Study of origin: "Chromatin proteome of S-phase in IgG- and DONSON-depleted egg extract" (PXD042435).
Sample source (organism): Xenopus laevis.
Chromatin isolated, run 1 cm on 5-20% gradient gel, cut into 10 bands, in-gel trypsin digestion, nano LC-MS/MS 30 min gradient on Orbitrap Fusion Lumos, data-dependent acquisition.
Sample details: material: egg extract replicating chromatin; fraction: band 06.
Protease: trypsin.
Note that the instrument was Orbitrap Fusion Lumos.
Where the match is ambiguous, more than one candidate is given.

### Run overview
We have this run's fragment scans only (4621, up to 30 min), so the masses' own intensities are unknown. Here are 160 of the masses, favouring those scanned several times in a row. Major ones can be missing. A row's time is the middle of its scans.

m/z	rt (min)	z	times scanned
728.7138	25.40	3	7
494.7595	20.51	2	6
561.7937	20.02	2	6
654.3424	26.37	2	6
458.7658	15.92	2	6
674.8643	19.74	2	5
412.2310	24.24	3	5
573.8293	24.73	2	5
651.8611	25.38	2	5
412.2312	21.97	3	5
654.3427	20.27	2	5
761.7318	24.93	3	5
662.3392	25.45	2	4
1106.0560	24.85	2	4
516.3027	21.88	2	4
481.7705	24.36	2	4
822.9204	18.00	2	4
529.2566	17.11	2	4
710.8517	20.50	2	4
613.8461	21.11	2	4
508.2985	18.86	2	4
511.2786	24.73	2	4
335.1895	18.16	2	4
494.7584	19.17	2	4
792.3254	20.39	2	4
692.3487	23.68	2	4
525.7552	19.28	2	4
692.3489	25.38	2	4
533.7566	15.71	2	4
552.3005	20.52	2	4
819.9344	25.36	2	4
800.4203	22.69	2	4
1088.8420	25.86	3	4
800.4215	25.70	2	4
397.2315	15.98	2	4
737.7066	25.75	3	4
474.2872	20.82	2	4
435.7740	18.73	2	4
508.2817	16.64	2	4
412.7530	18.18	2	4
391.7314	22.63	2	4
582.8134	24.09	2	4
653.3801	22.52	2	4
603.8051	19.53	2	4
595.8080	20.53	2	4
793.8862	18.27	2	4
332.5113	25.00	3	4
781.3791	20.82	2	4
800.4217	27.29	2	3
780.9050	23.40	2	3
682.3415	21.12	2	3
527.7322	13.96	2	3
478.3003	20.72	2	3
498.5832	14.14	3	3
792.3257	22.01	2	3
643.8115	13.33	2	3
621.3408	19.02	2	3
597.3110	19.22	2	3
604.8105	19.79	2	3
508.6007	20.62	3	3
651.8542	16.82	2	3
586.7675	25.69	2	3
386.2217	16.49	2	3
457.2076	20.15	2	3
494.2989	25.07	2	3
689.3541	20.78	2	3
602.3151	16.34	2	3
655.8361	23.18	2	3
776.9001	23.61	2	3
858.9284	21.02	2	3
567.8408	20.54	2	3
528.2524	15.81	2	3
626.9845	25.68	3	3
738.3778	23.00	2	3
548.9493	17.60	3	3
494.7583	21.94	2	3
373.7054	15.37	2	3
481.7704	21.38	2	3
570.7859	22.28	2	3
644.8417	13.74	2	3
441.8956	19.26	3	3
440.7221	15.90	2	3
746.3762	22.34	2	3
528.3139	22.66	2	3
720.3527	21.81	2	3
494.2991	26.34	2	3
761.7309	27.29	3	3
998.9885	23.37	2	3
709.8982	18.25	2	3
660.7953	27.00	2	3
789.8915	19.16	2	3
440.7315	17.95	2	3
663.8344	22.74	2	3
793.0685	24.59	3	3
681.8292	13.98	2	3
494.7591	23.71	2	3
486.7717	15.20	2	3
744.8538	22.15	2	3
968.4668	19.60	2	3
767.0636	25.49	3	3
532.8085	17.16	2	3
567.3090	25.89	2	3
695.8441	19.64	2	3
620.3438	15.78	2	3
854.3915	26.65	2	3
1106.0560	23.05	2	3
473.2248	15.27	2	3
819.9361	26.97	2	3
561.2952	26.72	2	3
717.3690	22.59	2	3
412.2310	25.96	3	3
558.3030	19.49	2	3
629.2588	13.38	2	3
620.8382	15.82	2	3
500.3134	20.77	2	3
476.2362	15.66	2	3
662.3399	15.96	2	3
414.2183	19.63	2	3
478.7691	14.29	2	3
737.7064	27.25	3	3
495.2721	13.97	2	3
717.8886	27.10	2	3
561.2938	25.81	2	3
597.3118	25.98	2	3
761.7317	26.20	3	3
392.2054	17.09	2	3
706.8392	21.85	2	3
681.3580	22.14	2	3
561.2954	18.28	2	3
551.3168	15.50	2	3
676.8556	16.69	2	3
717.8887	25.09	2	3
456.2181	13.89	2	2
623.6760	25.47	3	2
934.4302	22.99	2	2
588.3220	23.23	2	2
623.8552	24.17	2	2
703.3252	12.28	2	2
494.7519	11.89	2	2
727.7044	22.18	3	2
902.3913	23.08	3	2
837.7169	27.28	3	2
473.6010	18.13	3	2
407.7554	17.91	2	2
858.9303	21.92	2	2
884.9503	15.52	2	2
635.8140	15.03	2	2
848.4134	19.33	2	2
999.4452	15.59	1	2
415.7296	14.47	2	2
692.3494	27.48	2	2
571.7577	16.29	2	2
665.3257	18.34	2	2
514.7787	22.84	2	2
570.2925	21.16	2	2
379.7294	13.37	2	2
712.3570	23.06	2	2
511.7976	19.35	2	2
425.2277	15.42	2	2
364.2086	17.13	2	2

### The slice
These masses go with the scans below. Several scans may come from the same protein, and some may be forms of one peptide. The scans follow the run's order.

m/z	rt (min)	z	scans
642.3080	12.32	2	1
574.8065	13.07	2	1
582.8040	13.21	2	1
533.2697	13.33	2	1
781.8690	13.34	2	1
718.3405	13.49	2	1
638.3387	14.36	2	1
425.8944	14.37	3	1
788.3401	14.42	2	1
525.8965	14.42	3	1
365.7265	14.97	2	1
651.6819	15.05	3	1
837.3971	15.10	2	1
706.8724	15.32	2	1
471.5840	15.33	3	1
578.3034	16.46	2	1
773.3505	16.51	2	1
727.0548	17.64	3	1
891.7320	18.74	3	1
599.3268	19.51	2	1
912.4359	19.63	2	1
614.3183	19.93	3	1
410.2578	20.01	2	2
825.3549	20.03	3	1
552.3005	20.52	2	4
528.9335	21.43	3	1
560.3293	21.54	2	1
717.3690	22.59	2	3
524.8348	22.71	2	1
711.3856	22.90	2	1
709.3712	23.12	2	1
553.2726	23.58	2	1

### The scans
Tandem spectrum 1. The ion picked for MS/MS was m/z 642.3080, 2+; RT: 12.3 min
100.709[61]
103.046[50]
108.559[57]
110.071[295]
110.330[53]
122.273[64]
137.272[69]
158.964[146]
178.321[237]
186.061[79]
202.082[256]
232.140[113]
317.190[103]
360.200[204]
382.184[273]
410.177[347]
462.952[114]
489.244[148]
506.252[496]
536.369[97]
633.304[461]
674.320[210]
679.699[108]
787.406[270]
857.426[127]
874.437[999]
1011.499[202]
Peaks accounted for: y2 +GR at 232.140; y4 +GA at 360.200; y5 +E at 489.244; y7 +NA at 674.320; y8 +L at 787.406; y9 +S at 874.437; y10 +H at 1011.499; y10 2+ at 506.252; b2 +SN at 202.082; b4 +AH at 410.177; a4 at 382.184; precursor-H2O 2+ at 633.304; imm(H) at 110.071
Call: SNAHSLNAEGAGR
Confidence in the match: 99%
From: Protein Wiz isoform X1 (wiz.L, A0A8J0ULA0)

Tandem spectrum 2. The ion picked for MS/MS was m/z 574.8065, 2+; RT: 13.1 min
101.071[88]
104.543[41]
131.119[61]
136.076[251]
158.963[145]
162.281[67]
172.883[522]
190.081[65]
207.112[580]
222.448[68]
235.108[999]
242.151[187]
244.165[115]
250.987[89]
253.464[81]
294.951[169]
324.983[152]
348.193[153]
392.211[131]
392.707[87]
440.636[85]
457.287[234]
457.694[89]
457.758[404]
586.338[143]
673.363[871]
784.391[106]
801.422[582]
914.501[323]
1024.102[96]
Peaks accounted for: y2 +PK at 244.165; y4 +GR at 457.287; y5 +E at 586.338; y6 +S at 673.363; y7 +Q at 801.422; y8 +L at 914.501; y8 2+ at 457.758; b2 +AY at 235.108; b3 +L at 348.193; y7-NH3 at 784.391; y7-H2O 2+ at 392.211; y7-NH3 2+ at 392.707; a2 at 207.112; internal LQ at 242.151; imm(Q) at 101.071; imm(Y) at 136.076
Call: AYLQSEGRPK
Confidence in the match: 99%
From: Protein Wiz isoform X1 (wiz.L, A0A8J0ULA0)

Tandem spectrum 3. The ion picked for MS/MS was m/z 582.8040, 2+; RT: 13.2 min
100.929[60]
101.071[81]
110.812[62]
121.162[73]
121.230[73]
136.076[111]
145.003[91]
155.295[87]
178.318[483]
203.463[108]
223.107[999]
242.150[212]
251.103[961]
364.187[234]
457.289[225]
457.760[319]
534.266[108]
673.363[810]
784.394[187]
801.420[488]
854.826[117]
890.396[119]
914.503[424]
Peaks accounted for: y4 at 457.289; y6 +SE at 673.363; y7 +Q at 801.420; y8 +L at 914.503; y8 2+ at 457.760; b2 +SY at 251.103; b3 +L at 364.187; y7-NH3 at 784.394; a2 at 223.107; internal LQ at 242.150; imm(Q) at 101.071; imm(Y) at 136.076
Call: SYLQSEGRPK
Confidence in the match: 90%
From: Protein Wiz isoform X1 (wiz.L, A0A8J0ULA0)

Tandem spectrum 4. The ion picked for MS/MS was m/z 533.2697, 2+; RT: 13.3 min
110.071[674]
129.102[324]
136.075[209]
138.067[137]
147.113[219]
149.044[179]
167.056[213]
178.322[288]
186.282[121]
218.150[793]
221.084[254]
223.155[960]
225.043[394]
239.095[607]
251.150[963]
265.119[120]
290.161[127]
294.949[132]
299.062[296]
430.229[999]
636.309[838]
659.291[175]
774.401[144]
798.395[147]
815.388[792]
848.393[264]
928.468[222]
Peaks accounted for: y1 +K at 147.113; y2 +A at 218.150; y4 +PD at 430.229; y8 at 815.388; y9 +L at 928.468; b2 +HL at 251.150; b6 at 636.309; b8 +PD at 848.393; y1-H2O at 129.102; b3-H2O at 290.161; a2 at 223.155; imm(H) at 110.071
Call: HLGVNDPDAK
Confidence in the match: 99%
From: Protein Wiz isoform X1 (wiz.L, A0A8J0ULA0)

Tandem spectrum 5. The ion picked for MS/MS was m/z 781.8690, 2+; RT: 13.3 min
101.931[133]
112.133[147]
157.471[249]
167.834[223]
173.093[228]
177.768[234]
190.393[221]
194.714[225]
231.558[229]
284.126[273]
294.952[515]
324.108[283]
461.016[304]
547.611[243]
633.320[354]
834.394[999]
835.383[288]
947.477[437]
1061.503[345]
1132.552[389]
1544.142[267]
Peaks accounted for: y5 at 633.320; y7 +SN at 834.394; y8 +L at 947.477; y9 +N at 1061.503; y10 +A at 1132.552; b2 +AT at 173.093; b3-H2O at 284.126
Call: ATEEANLSNEQQTK
Confidence in the match: 90%
From: Centromere protein T L homeolog (cenpt.L, B1H1T8)

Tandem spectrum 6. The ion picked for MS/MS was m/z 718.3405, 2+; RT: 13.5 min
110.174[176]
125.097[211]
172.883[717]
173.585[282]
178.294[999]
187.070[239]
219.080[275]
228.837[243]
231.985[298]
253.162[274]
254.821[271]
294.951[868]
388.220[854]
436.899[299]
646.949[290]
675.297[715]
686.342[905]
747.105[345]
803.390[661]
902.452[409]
Peaks accounted for: y4 at 388.220; y7 +GDD at 675.297; y8 +K at 803.390; y9 +V at 902.452; b2 +M[+15.9949]A at 219.080; precursor-CH4SO 2+ at 686.342
Call: M[+15.9949]ADSLVKGDDGPSK
Confidence in the match: 90%
From: Protein Wiz isoform X1 (wiz.L, A0A8J0ULA0)

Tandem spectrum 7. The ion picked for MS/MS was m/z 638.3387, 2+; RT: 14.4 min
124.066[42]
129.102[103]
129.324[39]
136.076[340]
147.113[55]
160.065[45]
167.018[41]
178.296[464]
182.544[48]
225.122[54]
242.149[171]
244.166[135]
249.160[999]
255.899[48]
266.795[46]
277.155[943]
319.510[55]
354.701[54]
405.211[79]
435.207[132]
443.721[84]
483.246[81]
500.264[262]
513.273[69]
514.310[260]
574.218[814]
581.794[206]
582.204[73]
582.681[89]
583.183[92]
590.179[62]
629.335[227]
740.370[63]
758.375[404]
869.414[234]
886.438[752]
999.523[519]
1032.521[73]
Peaks accounted for: y1 +K at 147.113; y2 +P at 244.166; y4 +NR at 514.310; y5 +D at 629.335; y6 +E at 758.375; y7 +Q at 886.438; y7 2+ at 443.721; y8 +I at 999.523; y8 2+ at 500.264; y9 2+ +Y at 581.794; b2 +LY at 277.155; b8 at 1032.521; y1-H2O at 129.102; y6-H2O at 740.370; y7-NH3 at 869.414; y7-NH3 2+ at 435.207; a2 at 249.160; internal IQ at 242.149; internal YIQ at 405.211; imm(Y) at 136.076
Call: LYIQEDNRPK
Confidence in the match: 99%
From: Protein Wiz isoform X1 (wiz.L, A0A8J0ULA0)

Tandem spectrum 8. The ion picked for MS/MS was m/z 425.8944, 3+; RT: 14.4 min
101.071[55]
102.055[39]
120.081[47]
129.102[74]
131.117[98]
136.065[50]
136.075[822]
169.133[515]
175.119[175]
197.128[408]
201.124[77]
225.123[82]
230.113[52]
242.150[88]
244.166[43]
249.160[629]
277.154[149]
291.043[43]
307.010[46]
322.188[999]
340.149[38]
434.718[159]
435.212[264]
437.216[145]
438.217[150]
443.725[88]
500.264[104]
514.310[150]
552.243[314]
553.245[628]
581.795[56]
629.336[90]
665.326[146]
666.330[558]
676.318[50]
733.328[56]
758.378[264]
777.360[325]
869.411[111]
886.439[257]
The same neutral mass as scan 7, at another charge and at about the same time. The peaks in common include scan 7's y2, y4, y5, y6, y7, y7 2+, y8 2+ and y9 2+.
Peaks accounted for: y2 +PK at 244.166; y4 +NR at 514.310; y5 +D at 629.336; y6 +E at 758.378; y7 +Q at 886.439; y7 2+ at 443.725; y8 2+ +I at 500.264; y9 2+ +Y at 581.795; b2 +LY at 277.154; y1-H2O at 129.102; y7-NH3 at 869.411; y7-H2O 2+ at 434.718; y7-NH3 2+ at 435.212; a2 at 249.160; imm(Q) at 101.071; imm(E) at 102.055; imm(Y) at 136.075
Call: LYIQEDNRPK
Confidence in the match: 99%
From: Protein Wiz isoform X1 (wiz.L, A0A8J0ULA0)

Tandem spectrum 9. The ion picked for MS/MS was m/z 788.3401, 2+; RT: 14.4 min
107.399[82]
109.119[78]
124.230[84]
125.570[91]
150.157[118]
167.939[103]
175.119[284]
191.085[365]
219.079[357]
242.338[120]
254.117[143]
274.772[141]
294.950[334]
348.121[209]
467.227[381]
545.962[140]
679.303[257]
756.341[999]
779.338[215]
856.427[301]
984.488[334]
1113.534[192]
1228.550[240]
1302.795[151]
Peaks accounted for: y1 +R at 175.119; y3 +YE at 467.227; y6 +FNK at 856.427; y7 +Q at 984.488; y8 +E at 1113.534; y9 +D at 1228.550; y10 2+ +E at 679.303; b2 +M[+15.9949]A at 219.079; b3 +E at 348.121; a2 at 191.085; precursor-CH4SO 2+ at 756.341; precursor-H2O 2+ at 779.338
Call: M[+15.9949]AEDEQFNKYER
Confidence in the match: 99%
From: Nuclear pore complex protein (nup107.S, A0A8J0UTW4)

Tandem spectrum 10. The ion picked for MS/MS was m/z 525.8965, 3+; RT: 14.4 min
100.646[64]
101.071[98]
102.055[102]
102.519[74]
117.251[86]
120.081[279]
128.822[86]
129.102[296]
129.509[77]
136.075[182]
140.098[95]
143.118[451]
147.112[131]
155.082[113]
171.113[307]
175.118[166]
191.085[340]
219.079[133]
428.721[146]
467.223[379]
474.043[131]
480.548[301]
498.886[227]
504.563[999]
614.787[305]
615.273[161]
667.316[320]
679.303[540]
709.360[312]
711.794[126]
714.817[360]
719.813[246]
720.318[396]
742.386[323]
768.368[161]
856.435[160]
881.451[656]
The same neutral mass as scan 9, in a different charge state and at about the same time. The peaks in common include that scan's b2, y1, y3, y6 and y10 2+.
Peaks accounted for: y1 +R at 175.118; y3 +YE at 467.223; y5 +NK at 709.360; y6 +F at 856.435; y6 2+ at 428.721; y9 2+ +DEQ at 614.787; y10 2+ +E at 679.303; y11 2+ +A at 714.817; b2 +M[+15.9949]A at 219.079; b2-CH4SO at 155.082; a2 at 191.085; precursor-CH4SO 3+ at 504.563; imm(Q) at 101.071; imm(E) at 102.055; imm(F) at 120.081; imm(Y) at 136.075
Call: M[+15.9949]AEDEQFNKYER
Confidence in the match: 99%
From: Nuclear pore complex protein (nup107.S, A0A8J0UTW4)

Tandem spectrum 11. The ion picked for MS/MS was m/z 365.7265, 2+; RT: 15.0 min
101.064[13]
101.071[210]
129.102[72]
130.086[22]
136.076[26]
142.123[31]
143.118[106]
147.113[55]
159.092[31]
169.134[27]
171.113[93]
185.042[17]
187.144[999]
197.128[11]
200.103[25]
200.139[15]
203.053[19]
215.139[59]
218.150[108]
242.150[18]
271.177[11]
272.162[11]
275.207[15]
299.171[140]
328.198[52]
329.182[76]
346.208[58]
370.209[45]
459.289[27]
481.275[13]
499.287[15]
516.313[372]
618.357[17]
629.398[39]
Peaks accounted for: y1 +K at 147.113; y2 +A at 218.150; y3 +Q at 346.208; y4 +L at 459.289; y5 +G at 516.313; y6 +L at 629.398; b2 +TL at 215.139; b3 +G at 272.162; y1-H2O at 129.102; y1-NH3 at 130.086; y2-H2O at 200.139; y3-H2O at 328.198; y3-NH3 at 329.182; y5-NH3 at 499.287; b2-H2O at 197.128; a2 at 187.144; internal LG-CO at 143.118; internal LG at 171.113; internal QA at 200.103; internal LQ at 242.150; internal GLQ at 299.171; internal GLQA at 370.209; imm(Q) at 101.071
Call: TLGLQAK
Confidence in the match: 99%
From: Nuclear pore complex protein (nup107.S, A0A8J0UTW4)

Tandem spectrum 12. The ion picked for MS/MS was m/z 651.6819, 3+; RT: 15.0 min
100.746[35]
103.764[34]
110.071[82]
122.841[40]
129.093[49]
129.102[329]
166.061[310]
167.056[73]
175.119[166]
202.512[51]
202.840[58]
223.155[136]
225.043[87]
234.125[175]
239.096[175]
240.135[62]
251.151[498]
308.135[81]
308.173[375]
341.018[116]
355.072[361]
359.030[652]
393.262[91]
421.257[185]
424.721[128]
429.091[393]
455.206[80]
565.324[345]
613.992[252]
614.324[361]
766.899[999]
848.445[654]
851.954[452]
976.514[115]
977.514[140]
Peaks accounted for: y1 +R at 175.119; y5 at 565.324; y8 +PAD at 848.445; y8 2+ at 424.721; y9 +K at 976.514; y15 2+ at 766.899; y17 2+ +GI at 851.954; y18 3+ +H at 613.992; b2 +IH at 251.151; b3 +G at 308.173; b4 +I at 421.257; b10 at 977.514; a2 at 223.155; a4 at 393.262; imm(H) at 110.071; y18 3+ M+1 at 614.324
Call: IHGIPSAATEKPADGPVHR
Confidence in the match: 90%
From: Protein Wiz isoform X1 (wiz.L, A0A8J0ULA0)

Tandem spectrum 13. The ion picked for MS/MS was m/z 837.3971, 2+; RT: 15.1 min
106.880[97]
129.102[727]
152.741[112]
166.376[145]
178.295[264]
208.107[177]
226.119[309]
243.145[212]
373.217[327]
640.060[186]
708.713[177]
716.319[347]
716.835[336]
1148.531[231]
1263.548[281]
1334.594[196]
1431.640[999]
Peaks accounted for: y3 +PTR at 373.217; y10 at 1148.531; y11 +D at 1263.548; y12 +A at 1334.594; y13 +P at 1431.640; y13 2+ at 716.319; b2 +KN at 243.145; b2-NH3 at 226.119
Call: KNPADESWSNATPTR
Confidence in the match: 90%
From: Nuclear pore complex protein (nup107.S, A0A8J0UTW4)

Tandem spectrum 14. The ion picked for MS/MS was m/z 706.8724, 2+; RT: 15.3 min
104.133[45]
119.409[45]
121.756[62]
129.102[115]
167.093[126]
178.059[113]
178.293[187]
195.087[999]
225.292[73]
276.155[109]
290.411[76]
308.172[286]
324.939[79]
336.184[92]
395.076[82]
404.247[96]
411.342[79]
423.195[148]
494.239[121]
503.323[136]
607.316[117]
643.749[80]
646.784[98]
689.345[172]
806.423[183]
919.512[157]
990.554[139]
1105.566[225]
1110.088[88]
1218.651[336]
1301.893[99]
Peaks accounted for: y2 +EK at 276.155; y3 +K at 404.247; y4 +V at 503.323; y7 +TSD at 806.423; y8 +L at 919.512; y9 +A at 990.554; y10 +D at 1105.566; y11 +L at 1218.651; b2 +GH at 195.087; b3 +L at 308.172; b4 +D at 423.195; b5 +A at 494.239; b6 +L at 607.316; y1-H2O at 129.102; a2 at 167.093
Call: GHLDALTSDVKEK
Confidence in the match: 99%
From: Nuclear pore complex protein (nup107.S, A0A8J0UTW4)

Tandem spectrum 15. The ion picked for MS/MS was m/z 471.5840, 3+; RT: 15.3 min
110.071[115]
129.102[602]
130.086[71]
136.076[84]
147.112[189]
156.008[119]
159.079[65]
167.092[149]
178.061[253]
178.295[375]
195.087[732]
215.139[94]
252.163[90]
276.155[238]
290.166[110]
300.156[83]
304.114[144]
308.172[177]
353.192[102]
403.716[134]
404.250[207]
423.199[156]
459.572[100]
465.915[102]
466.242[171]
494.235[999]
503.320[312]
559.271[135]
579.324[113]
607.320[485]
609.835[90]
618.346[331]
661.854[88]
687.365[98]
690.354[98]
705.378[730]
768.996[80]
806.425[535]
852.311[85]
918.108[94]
Same neutral mass as scan 14, at another charge and at about the same time. Recurring here: scan 14's b3, b4, b5, b6, y2, y3, y4 and y7.
Peaks accounted for: y1 +K at 147.112; y2 +E at 276.155; y3 +K at 404.250; y4 +V at 503.320; y4 2+ at 252.163; y5 +D at 618.346; y6 +S at 705.378; y6 2+ at 353.192; y7 +T at 806.425; y7 2+ at 403.716; y11 2+ at 609.835; b2 +GH at 195.087; b3 +L at 308.172; b4 +D at 423.199; b5 +A at 494.235; b6 +L at 607.320; y1-H2O at 129.102; y1-NH3 at 130.086; y6-H2O at 687.365; b7-H2O at 690.354; a2 at 167.092; a5 at 466.242; a6 at 579.324; internal LT at 215.139; internal LDA at 300.156; internal TSD at 304.114; imm(H) at 110.071
Call: GHLDALTSDVKEK
Confidence in the match: 99%
From: Nuclear pore complex protein (nup107.S, A0A8J0UTW4)

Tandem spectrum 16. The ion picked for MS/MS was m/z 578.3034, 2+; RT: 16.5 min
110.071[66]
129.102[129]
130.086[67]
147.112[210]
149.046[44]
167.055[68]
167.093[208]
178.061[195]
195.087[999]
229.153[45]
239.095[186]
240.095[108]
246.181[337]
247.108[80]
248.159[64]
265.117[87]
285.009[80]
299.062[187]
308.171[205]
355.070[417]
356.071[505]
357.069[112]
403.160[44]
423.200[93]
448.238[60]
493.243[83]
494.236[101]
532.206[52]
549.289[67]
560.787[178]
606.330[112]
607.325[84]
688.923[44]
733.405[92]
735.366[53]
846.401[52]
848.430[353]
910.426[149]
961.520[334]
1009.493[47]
Compared with scan 15, the neutral mass is about 257.14 Da lighter. Recurring here: scan 15's b2, b3, b4, b5, b6 and y1. Shifted by that mass: scan 15's y4 to 246.181 (y2 here), y6 to 448.238 (y4 here), y7 to 549.289 (y5 here).
Peaks accounted for: y1 +K at 147.112; y2 +V at 246.181; y4 +SD at 448.238; y5 +T at 549.289; y7 +AL at 733.405; y8 +D at 848.430; y9 +L at 961.520; b2 +GH at 195.087; b3 +L at 308.171; b4 +D at 423.200; b5 +A at 494.236; b6 +L at 607.325; b9 +TSD at 910.426; b10 +V at 1009.493; y1-H2O at 129.102; y1-NH3 at 130.086; y2-NH3 at 229.153; a2 at 167.093; imm(H) at 110.071
Call: GHLDALTSDVK
Confidence in the match: 99%
From: Nuclear pore complex protein (nup107.S, A0A8J0UTW4)

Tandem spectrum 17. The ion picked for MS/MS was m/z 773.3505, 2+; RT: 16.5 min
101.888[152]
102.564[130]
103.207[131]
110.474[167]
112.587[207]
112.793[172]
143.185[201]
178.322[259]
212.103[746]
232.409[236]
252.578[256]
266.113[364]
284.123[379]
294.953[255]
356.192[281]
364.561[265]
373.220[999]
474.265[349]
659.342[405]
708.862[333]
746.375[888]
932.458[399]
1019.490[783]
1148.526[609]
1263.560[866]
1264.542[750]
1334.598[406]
Against scan 13, this peptide measures about 128.09 Da lighter. Recurring here: scan 13's y3, y10, y11 and y12.
Peaks accounted for: y3 +PTR at 373.220; y4 +T at 474.265; y6 +NA at 659.342; y7 +S at 746.375; y8 +W at 932.458; y9 +S at 1019.490; y10 +E at 1148.526; y11 +D at 1263.560; y12 +A at 1334.598; b2 +NP at 212.103; y3-NH3 at 356.192; b3-NH3 at 266.113; internal PAD at 284.123
Call: NPADESWSNATPTR
Confidence in the match: 99%
From: Nuclear pore complex protein (nup107.S, A0A8J0UTW4)

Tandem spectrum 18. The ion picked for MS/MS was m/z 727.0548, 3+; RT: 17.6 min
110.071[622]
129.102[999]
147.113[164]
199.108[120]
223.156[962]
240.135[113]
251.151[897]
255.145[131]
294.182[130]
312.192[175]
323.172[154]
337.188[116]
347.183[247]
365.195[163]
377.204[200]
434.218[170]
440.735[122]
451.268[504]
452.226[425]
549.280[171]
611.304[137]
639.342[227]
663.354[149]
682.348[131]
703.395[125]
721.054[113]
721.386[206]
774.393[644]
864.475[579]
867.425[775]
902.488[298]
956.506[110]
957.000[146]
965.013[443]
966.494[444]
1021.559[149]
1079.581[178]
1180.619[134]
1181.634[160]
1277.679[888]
Peaks accounted for: y1 +K at 147.113; y3 +TE at 377.204; y5 +SF at 611.304; y6 +A at 682.348; y8 +GQ at 867.425; y8 2+ at 434.218; y9 +V at 966.494; y10 +L at 1079.581; y11 +T at 1180.619; y12 +P at 1277.679; y12 2+ at 639.342; y13 2+ +K at 703.395; y16 2+ +PPQ at 864.475; y18 2+ +NS at 965.013; y19 2+ +I at 1021.559; b2 +HI at 251.151; b3 +N at 365.195; b4 +S at 452.226; b5 +P at 549.280; b7 +PQ at 774.393; b8 +K at 902.488; y1-H2O at 129.102; y18-NH3 2+ at 956.506; b3-H2O at 347.183; a2 at 223.156; precursor-H2O 3+ at 721.054; precursor-NH3 3+ at 721.386; internal PT at 199.108; internal PTL-H2O at 294.182; internal PTL at 312.192; internal PPQ at 323.172; internal PPQK at 451.268; imm(H) at 110.071; y18-NH3 2+ M+1 at 957.000
Call: HINSPPQKPTLVGQASFTEK
Confidence in the match: 99%
From: Nuclear pore complex protein (nup107.S, A0A8J0UTW4)

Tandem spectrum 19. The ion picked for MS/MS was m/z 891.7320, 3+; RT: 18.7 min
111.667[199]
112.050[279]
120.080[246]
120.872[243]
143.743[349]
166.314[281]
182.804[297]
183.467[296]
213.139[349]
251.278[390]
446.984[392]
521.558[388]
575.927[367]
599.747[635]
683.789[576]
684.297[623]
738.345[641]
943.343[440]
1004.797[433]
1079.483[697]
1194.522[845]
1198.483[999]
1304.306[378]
Peaks accounted for: y10 at 1079.483; y11 +D at 1194.522; y14 2+ +PAL at 738.345; b11 at 1198.483; b11 2+ at 599.747; b13 2+ +PA at 683.789; imm(F) at 120.080
Call: DAGEFAHHDFAPALDSGTSEEDRAK
Confidence in the match: 60%
From: Nuclear pore complex protein (nup107.S, A0A8J0UTW4), if the peptide is right

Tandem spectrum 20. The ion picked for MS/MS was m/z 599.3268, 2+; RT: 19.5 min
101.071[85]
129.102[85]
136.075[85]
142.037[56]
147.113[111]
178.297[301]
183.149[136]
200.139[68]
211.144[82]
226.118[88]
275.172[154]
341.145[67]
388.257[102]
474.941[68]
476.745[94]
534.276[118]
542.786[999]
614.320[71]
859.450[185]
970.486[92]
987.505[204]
Peaks accounted for: y1 +K at 147.113; y3 +GA at 275.172; y4 +L at 388.257; y8 at 859.450; y9 +Q at 987.505; y10 2+ +P at 542.786; b2 +LP at 211.144; y1-H2O at 129.102; y2-H2O at 200.139; y9-NH3 at 970.486; y10-NH3 2+ at 534.276; a2 at 183.149; internal PQ at 226.118; internal PQD at 341.145; imm(Q) at 101.071
Call: LPQDENLLGAK
Confidence in the match: 99%
From: Protein Wiz isoform X1 (wiz.L, A0A8J0ULA0)

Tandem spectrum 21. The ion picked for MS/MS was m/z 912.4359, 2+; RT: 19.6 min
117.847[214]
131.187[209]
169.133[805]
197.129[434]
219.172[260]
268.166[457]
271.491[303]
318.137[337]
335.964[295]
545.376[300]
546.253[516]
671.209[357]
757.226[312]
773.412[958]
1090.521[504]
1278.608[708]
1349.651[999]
Peaks accounted for: y7 at 773.412; y10 +STE at 1090.521; y12 +ST at 1278.608; y13 +A at 1349.651; b5 at 546.253; internal PV-CO at 169.133; internal PV at 197.129; internal PVA at 268.166
Call: YDPVASTSTEPETTLGR
Confidence in the match: 90%
From: Centromere protein T L homeolog (cenpt.L, B1H1T8)

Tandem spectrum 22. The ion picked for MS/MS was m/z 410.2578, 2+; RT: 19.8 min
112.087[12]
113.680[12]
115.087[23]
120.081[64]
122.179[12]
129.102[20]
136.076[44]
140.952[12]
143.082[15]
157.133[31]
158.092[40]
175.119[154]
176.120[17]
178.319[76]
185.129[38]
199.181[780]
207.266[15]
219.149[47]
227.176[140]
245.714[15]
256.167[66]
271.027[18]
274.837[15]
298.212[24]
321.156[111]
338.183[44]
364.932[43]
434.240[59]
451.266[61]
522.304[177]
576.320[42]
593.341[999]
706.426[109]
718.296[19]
Peaks accounted for: y1 +R at 175.119; y2 +Y at 338.183; y3 +L at 451.266; y4 +A at 522.304; y5 +A at 593.341; y6 +I at 706.426; b2 +LI at 227.176; b3 +A at 298.212; y1-NH3 at 158.092; y2-NH3 at 321.156; y3-NH3 at 434.240; y5-NH3 at 576.320; a2 at 199.181; internal AA-CO at 115.087; internal AA at 143.082; internal IA-CO at 157.133; internal IA at 185.129; internal IAA at 256.167; imm(R-NH3) at 112.087; imm(Y) at 136.076; y1 M+1 at 176.120
Call: LIAALYR
Confidence in the match: 99%
From: Nuclear pore complex protein (nup107.S, A0A8J0UTW4)

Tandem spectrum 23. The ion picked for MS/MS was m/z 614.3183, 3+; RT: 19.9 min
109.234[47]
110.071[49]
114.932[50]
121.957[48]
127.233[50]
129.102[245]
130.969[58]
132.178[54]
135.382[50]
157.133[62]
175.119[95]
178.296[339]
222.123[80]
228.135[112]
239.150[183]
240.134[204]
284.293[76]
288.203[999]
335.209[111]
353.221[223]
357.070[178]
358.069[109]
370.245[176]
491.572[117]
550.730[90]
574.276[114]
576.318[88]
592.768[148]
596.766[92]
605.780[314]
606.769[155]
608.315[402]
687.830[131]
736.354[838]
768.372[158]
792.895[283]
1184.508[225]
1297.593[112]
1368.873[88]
Peaks accounted for: y1 +R at 175.119; y2 +I at 288.203; y11 2+ at 687.830; y12 2+ +P at 736.354; y13 2+ +L at 792.895; b3 +QKL at 370.245; b2-H2O at 239.150; b2-NH3 at 240.134; b3-NH3 at 353.221; b13-H2O 2+ at 768.372; precursor-H2O 3+ at 608.315
Call: QKLPLDDLDREDDIR
Confidence in the match: 90%
From: Nuclear pore complex protein (nup107.S, A0A8J0UTW4)

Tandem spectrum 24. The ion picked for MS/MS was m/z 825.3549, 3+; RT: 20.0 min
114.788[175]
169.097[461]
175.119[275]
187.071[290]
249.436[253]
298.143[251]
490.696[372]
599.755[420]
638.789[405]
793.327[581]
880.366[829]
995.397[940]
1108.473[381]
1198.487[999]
Peaks accounted for: y1 +R at 175.119; y7 at 793.327; y8 +S at 880.366; y9 +D at 995.397; y10 +L at 1108.473; y12 2+ +PA at 638.789; b2 +DA at 187.071; b9 2+ at 490.696; b11 +FA at 1198.487; b11 2+ at 599.755; internal AP at 169.097
Call: DAGEFAHHDFAPALDSGTSEEDR
Confidence in the match: 90%
From: Nuclear pore complex protein (nup107.S, A0A8J0UTW4)

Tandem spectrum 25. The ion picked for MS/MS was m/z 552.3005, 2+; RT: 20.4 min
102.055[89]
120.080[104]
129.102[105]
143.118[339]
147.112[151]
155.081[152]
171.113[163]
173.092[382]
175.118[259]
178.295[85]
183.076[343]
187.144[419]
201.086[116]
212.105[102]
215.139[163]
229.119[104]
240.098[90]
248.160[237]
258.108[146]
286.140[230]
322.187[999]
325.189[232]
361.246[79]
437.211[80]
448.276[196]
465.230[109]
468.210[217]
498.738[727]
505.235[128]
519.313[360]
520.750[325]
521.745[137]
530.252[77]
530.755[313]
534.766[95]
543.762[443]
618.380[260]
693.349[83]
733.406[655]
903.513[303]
Peaks accounted for: y1 +K at 147.112; y2 +T at 248.160; y3 +I at 361.246; y4 +S at 448.276; y5 +A at 519.313; y6 +V at 618.380; y7 +D at 733.406; y9 +GL at 903.513; b2 +EA at 201.086; b3 +G at 258.108; y1-H2O at 129.102; b2-H2O at 183.076; b3-H2O at 240.098; b5-H2O at 468.210; a1 at 102.055; a2 at 173.092; internal GLD at 286.140
Call: EAGLDVASITK
Confidence in the match: 99%
From: Nuclear pore complex protein (nup107.S, A0A8J0UTW4)

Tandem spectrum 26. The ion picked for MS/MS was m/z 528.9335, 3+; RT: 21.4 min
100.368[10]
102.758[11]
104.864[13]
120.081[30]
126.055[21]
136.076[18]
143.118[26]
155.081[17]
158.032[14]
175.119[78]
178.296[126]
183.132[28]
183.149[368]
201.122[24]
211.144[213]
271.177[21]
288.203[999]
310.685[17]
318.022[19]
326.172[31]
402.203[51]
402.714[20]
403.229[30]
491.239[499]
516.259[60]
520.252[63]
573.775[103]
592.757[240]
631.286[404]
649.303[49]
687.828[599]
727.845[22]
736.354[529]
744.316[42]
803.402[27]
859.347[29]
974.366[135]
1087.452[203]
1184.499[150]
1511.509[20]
Compared with scan 23, this peptide measures about 256.15 Da lighter. The peaks in common include scan 23's y1, y2, y11 2+ and y12 2+.
Peaks accounted for: y1 +R at 175.119; y2 +I at 288.203; y3 +D at 403.229; y6 +RED at 803.402; y6 2+ at 402.203; y8 2+ +LD at 516.259; y9 2+ +D at 573.775; y10 2+ +D at 631.286; y11 2+ +L at 687.828; y12 2+ +P at 736.354; y12 3+ at 491.239; b2 +LP at 211.144; b11 2+ at 649.303; y2-NH3 at 271.177; y12-NH3 2+ at 727.845; a2 at 183.149; internal PLD at 326.172
Call: LPLDDLDREDDIR
Confidence in the match: 99%
From: Nuclear pore complex protein (nup107.S, A0A8J0UTW4)

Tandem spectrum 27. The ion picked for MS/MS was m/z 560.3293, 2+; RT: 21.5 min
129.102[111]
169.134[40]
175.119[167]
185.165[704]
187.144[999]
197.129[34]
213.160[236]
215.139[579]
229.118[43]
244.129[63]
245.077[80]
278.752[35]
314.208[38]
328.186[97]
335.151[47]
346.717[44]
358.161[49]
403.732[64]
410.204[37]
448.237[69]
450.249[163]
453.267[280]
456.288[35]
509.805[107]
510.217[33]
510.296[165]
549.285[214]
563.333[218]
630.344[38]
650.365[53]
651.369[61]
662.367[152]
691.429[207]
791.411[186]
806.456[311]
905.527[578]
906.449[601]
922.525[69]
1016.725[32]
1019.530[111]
Peaks accounted for: y1 +R at 175.119; y3 +FQ at 450.249; y4 +L at 563.333; y5 +K at 691.429; y6 +D at 806.456; y6 2+ at 403.732; y7 +V at 905.527; y7 2+ at 453.267; y8 2+ +I at 509.805; b2 +TI at 215.139; b3 +V at 314.208; b2-H2O at 197.129; a2 at 187.144; internal IV-CO at 185.165; internal IV at 213.160; internal DK at 244.129; internal IVD at 328.186; internal IVDK at 456.288
Call: TIVDKLFQR
Confidence in the match: 99%
From: Nuclear pore complex protein (nup107.S, A0A8J0UTW4)

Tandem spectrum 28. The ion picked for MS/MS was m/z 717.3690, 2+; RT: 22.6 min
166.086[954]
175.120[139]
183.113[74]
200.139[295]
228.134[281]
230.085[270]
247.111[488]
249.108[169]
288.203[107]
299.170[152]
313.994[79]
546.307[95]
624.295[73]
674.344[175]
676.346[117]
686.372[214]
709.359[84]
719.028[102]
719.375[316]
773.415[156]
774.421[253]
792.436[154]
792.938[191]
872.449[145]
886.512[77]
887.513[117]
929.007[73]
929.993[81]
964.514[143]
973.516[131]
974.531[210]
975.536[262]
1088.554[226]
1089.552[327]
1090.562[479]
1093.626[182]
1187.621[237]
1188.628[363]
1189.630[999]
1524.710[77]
Peaks accounted for: y1 +R at 175.120; y2 +I at 288.203; y5 +EQE at 674.344; y6 +V at 773.415; y8 +SL at 973.516; y9 +D at 1088.554; y10 +V at 1187.621; b2 +VM[+15.9949] at 247.111; b2-CH4SO at 183.113
Call: VM[+15.9949]VDSLVEQEIR
Confidence in the match: 99%
From: Nuclear pore complex protein (nup107.S, A0A8J0UTW4)

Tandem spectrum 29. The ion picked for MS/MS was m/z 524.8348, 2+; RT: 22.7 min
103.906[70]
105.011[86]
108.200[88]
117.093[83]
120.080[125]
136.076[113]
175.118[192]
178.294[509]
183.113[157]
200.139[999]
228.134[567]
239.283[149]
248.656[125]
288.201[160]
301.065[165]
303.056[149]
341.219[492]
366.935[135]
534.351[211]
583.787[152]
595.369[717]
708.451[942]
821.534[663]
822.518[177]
Peaks accounted for: y1 +R at 175.118; y2 +L at 288.201; y5 +GHL at 595.369; y6 +L at 708.451; y7 +L at 821.534; b2 +NL at 228.134; b3 +L at 341.219; a2 at 200.139
Call: NLLLGHLLR
Confidence in the match: 99%
From: Nuclear pore complex protein (nup107.S, A0A8J0UTW4)

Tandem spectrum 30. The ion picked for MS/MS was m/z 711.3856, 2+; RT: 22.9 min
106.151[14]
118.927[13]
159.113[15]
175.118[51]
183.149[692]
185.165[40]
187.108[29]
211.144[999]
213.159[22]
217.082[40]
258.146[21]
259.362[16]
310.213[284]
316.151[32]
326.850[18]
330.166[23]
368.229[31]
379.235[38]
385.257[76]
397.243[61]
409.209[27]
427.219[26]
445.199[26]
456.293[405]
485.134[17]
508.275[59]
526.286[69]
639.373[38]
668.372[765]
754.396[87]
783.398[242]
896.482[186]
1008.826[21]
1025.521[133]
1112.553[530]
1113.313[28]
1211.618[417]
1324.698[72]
Peaks accounted for: y1 +R at 175.118; y3 +PI at 385.257; y4 +A at 456.293; y6 +PD at 668.372; y7 +D at 783.398; y8 +L at 896.482; y9 +E at 1025.521; y10 +S at 1112.553; y11 +V at 1211.618; y12 +L at 1324.698; b2 +PL at 211.144; b3 +V at 310.213; b4 +S at 397.243; b5 +E at 526.286; b6 +L at 639.373; b7 +D at 754.396; y3-NH3 at 368.229; b4-H2O at 379.235; b5-H2O at 508.275; a2 at 183.149; internal VS-CO at 159.113; internal LV-CO at 185.165; internal VS at 187.108; internal LV at 213.159; internal SE at 217.082; internal VSE at 316.151; internal SEL at 330.166
Call: PLVSELDPDAPIR
Confidence in the match: 99%
From: Nuclear pore complex protein (nup107.S, A0A8J0UTW4)

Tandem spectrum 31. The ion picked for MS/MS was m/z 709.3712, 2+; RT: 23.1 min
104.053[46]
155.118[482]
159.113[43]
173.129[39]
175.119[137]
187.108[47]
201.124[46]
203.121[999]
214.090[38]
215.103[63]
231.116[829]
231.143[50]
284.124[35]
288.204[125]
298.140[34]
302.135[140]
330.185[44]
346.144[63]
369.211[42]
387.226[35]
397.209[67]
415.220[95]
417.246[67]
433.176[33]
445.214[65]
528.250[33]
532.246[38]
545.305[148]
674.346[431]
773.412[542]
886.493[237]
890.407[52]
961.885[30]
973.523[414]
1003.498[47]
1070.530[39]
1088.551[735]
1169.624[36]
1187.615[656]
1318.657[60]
Relative to scan 28, this peptide measures about 16.00 Da lighter. The peaks in common include scan 28's y1, y2, y5, y6, y8, y9 and y10. Shifted by that mass: scan 28's b2 to 231.116.
Peaks accounted for: y1 +R at 175.119; y2 +I at 288.204; y3 +E at 417.246; y4 +Q at 545.305; y5 +E at 674.346; y6 +V at 773.412; y7 +L at 886.493; y8 +S at 973.523; y9 +D at 1088.551; y10 +V at 1187.615; y11 +M at 1318.657; b2 +VM at 231.116; b3 +V at 330.185; b4 +D at 445.214; b5 +S at 532.246; y9-H2O at 1070.530; y10-H2O at 1169.624; a2 at 203.121; internal SL-CO at 173.129; internal SL at 201.124; internal VD at 215.103; internal MVD at 346.144; internal MVDS at 433.176; imm(M) at 104.053
Call: VMVDSLVEQEIR
Confidence in the match: 99%
From: Nuclear pore complex protein (nup107.S, A0A8J0UTW4)
Probable co-eluting peptide: SVDIIADDDLVDK [z=2] - b2 at 187.108; b3 at 302.135; b4 at 415.220; y8 at 890.407; y9 at 1003.498

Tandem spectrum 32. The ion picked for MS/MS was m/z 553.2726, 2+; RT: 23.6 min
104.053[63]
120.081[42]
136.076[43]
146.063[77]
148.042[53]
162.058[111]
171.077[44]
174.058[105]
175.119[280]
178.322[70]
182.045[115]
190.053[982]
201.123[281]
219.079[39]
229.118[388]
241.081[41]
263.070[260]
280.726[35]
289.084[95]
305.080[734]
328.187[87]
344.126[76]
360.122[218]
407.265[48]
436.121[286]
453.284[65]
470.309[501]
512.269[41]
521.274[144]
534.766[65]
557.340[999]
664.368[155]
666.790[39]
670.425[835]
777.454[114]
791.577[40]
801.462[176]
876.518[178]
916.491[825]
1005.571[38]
Peaks accounted for: y1 +R at 175.119; y4 +PVV at 470.309; y5 +S at 557.340; y6 +L at 670.425; y7 +M at 801.462; y8 +D at 916.491; b1 +[+42.0106]-M[+15.9949] at 190.053; b2 +D at 305.080; b3 +M at 436.121; y4-NH3 at 453.284; b2-CH4SO at 241.081; a1 at 162.058; precursor-CH4SO 2+ at 521.274; internal LS at 201.123; imm(M) at 104.053
Call: [+42.0106]-M[+15.9949]DMLSPVVR
Confidence in the match: 99%
From: Nuclear pore complex protein (nup107.S, A0A8J0UTW4)

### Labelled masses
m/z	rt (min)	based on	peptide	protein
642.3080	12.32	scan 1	SNAHSLNAEGAGR	wiz.L
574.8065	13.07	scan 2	AYLQSEGRPK	wiz.L
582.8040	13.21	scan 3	SYLQSEGRPK	wiz.L
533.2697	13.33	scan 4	HLGVNDPDAK	wiz.L
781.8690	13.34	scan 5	ATEEANLSNEQQTK	cenpt.L
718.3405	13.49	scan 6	M[+15.9949]ADSLVKGDDGPSK	wiz.L
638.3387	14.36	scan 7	LYIQEDNRPK	wiz.L
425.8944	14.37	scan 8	LYIQEDNRPK	wiz.L
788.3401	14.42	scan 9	M[+15.9949]AEDEQFNKYER	nup107.S
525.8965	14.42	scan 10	M[+15.9949]AEDEQFNKYER	nup107.S
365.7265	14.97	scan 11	TLGLQAK	nup107.S
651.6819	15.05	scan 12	IHGIPSAATEKPADGPVHR	wiz.L
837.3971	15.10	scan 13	KNPADESWSNATPTR	nup107.S
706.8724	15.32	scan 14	GHLDALTSDVKEK	nup107.S
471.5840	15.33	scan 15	GHLDALTSDVKEK	nup107.S
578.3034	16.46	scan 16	GHLDALTSDVK	nup107.S
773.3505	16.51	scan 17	NPADESWSNATPTR	nup107.S
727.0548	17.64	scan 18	HINSPPQKPTLVGQASFTEK	nup107.S
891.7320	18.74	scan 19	DAGEFAHHDFAPALDSGTSEEDRAK (uncertain)	nup107.S, if the peptide is right
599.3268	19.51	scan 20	LPQDENLLGAK	wiz.L
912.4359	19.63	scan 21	YDPVASTSTEPETTLGR	cenpt.L
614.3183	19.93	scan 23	QKLPLDDLDREDDIR	nup107.S
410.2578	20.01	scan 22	LIAALYR	nup107.S
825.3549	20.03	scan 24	DAGEFAHHDFAPALDSGTSEEDR	nup107.S
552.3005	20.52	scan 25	EAGLDVASITK	nup107.S
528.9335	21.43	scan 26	LPLDDLDREDDIR	nup107.S
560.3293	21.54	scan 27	TIVDKLFQR	nup107.S
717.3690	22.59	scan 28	VM[+15.9949]VDSLVEQEIR	nup107.S
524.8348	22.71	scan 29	NLLLGHLLR	nup107.S
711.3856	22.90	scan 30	PLVSELDPDAPIR	nup107.S
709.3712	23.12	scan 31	VMVDSLVEQEIR	nup107.S
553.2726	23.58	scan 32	[+42.0106]-M[+15.9949]DMLSPVVR	nup107.S

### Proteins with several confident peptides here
- Scans 1, 2, 3, 4, 6, 7, 8, 12 and 20: 8 peptides of Protein Wiz isoform X1 (wiz.L, A0A8J0ULA0). These scans cover residues 179-189, 247-256, 324-337, 341-353, 752-781 and 998-1016 of its 1129 residues.
- Scans 5 and 21: 2 peptides of Centromere protein T L homeolog (cenpt.L, B1H1T8). These scans cover residues 138-154 and 377-390 of its 769 residues.
- Scans 9, 10, 11, 13, 14, 15, 16, 17, 18, 22, 23, 24, 25, 26, 27, 28, 29, 30, 31 and 32: 17 peptides of Nuclear pore complex protein (nup107.S, A0A8J0UTW4). These scans cover residues 92-100, 116-130, 304-310, 334-342, 400-427, 496-507, 537-548, 622-630, 641-647, 709-719, 729-751, 848-867 and 886-898 of its 1007 residues. Scan 19 may belong here too.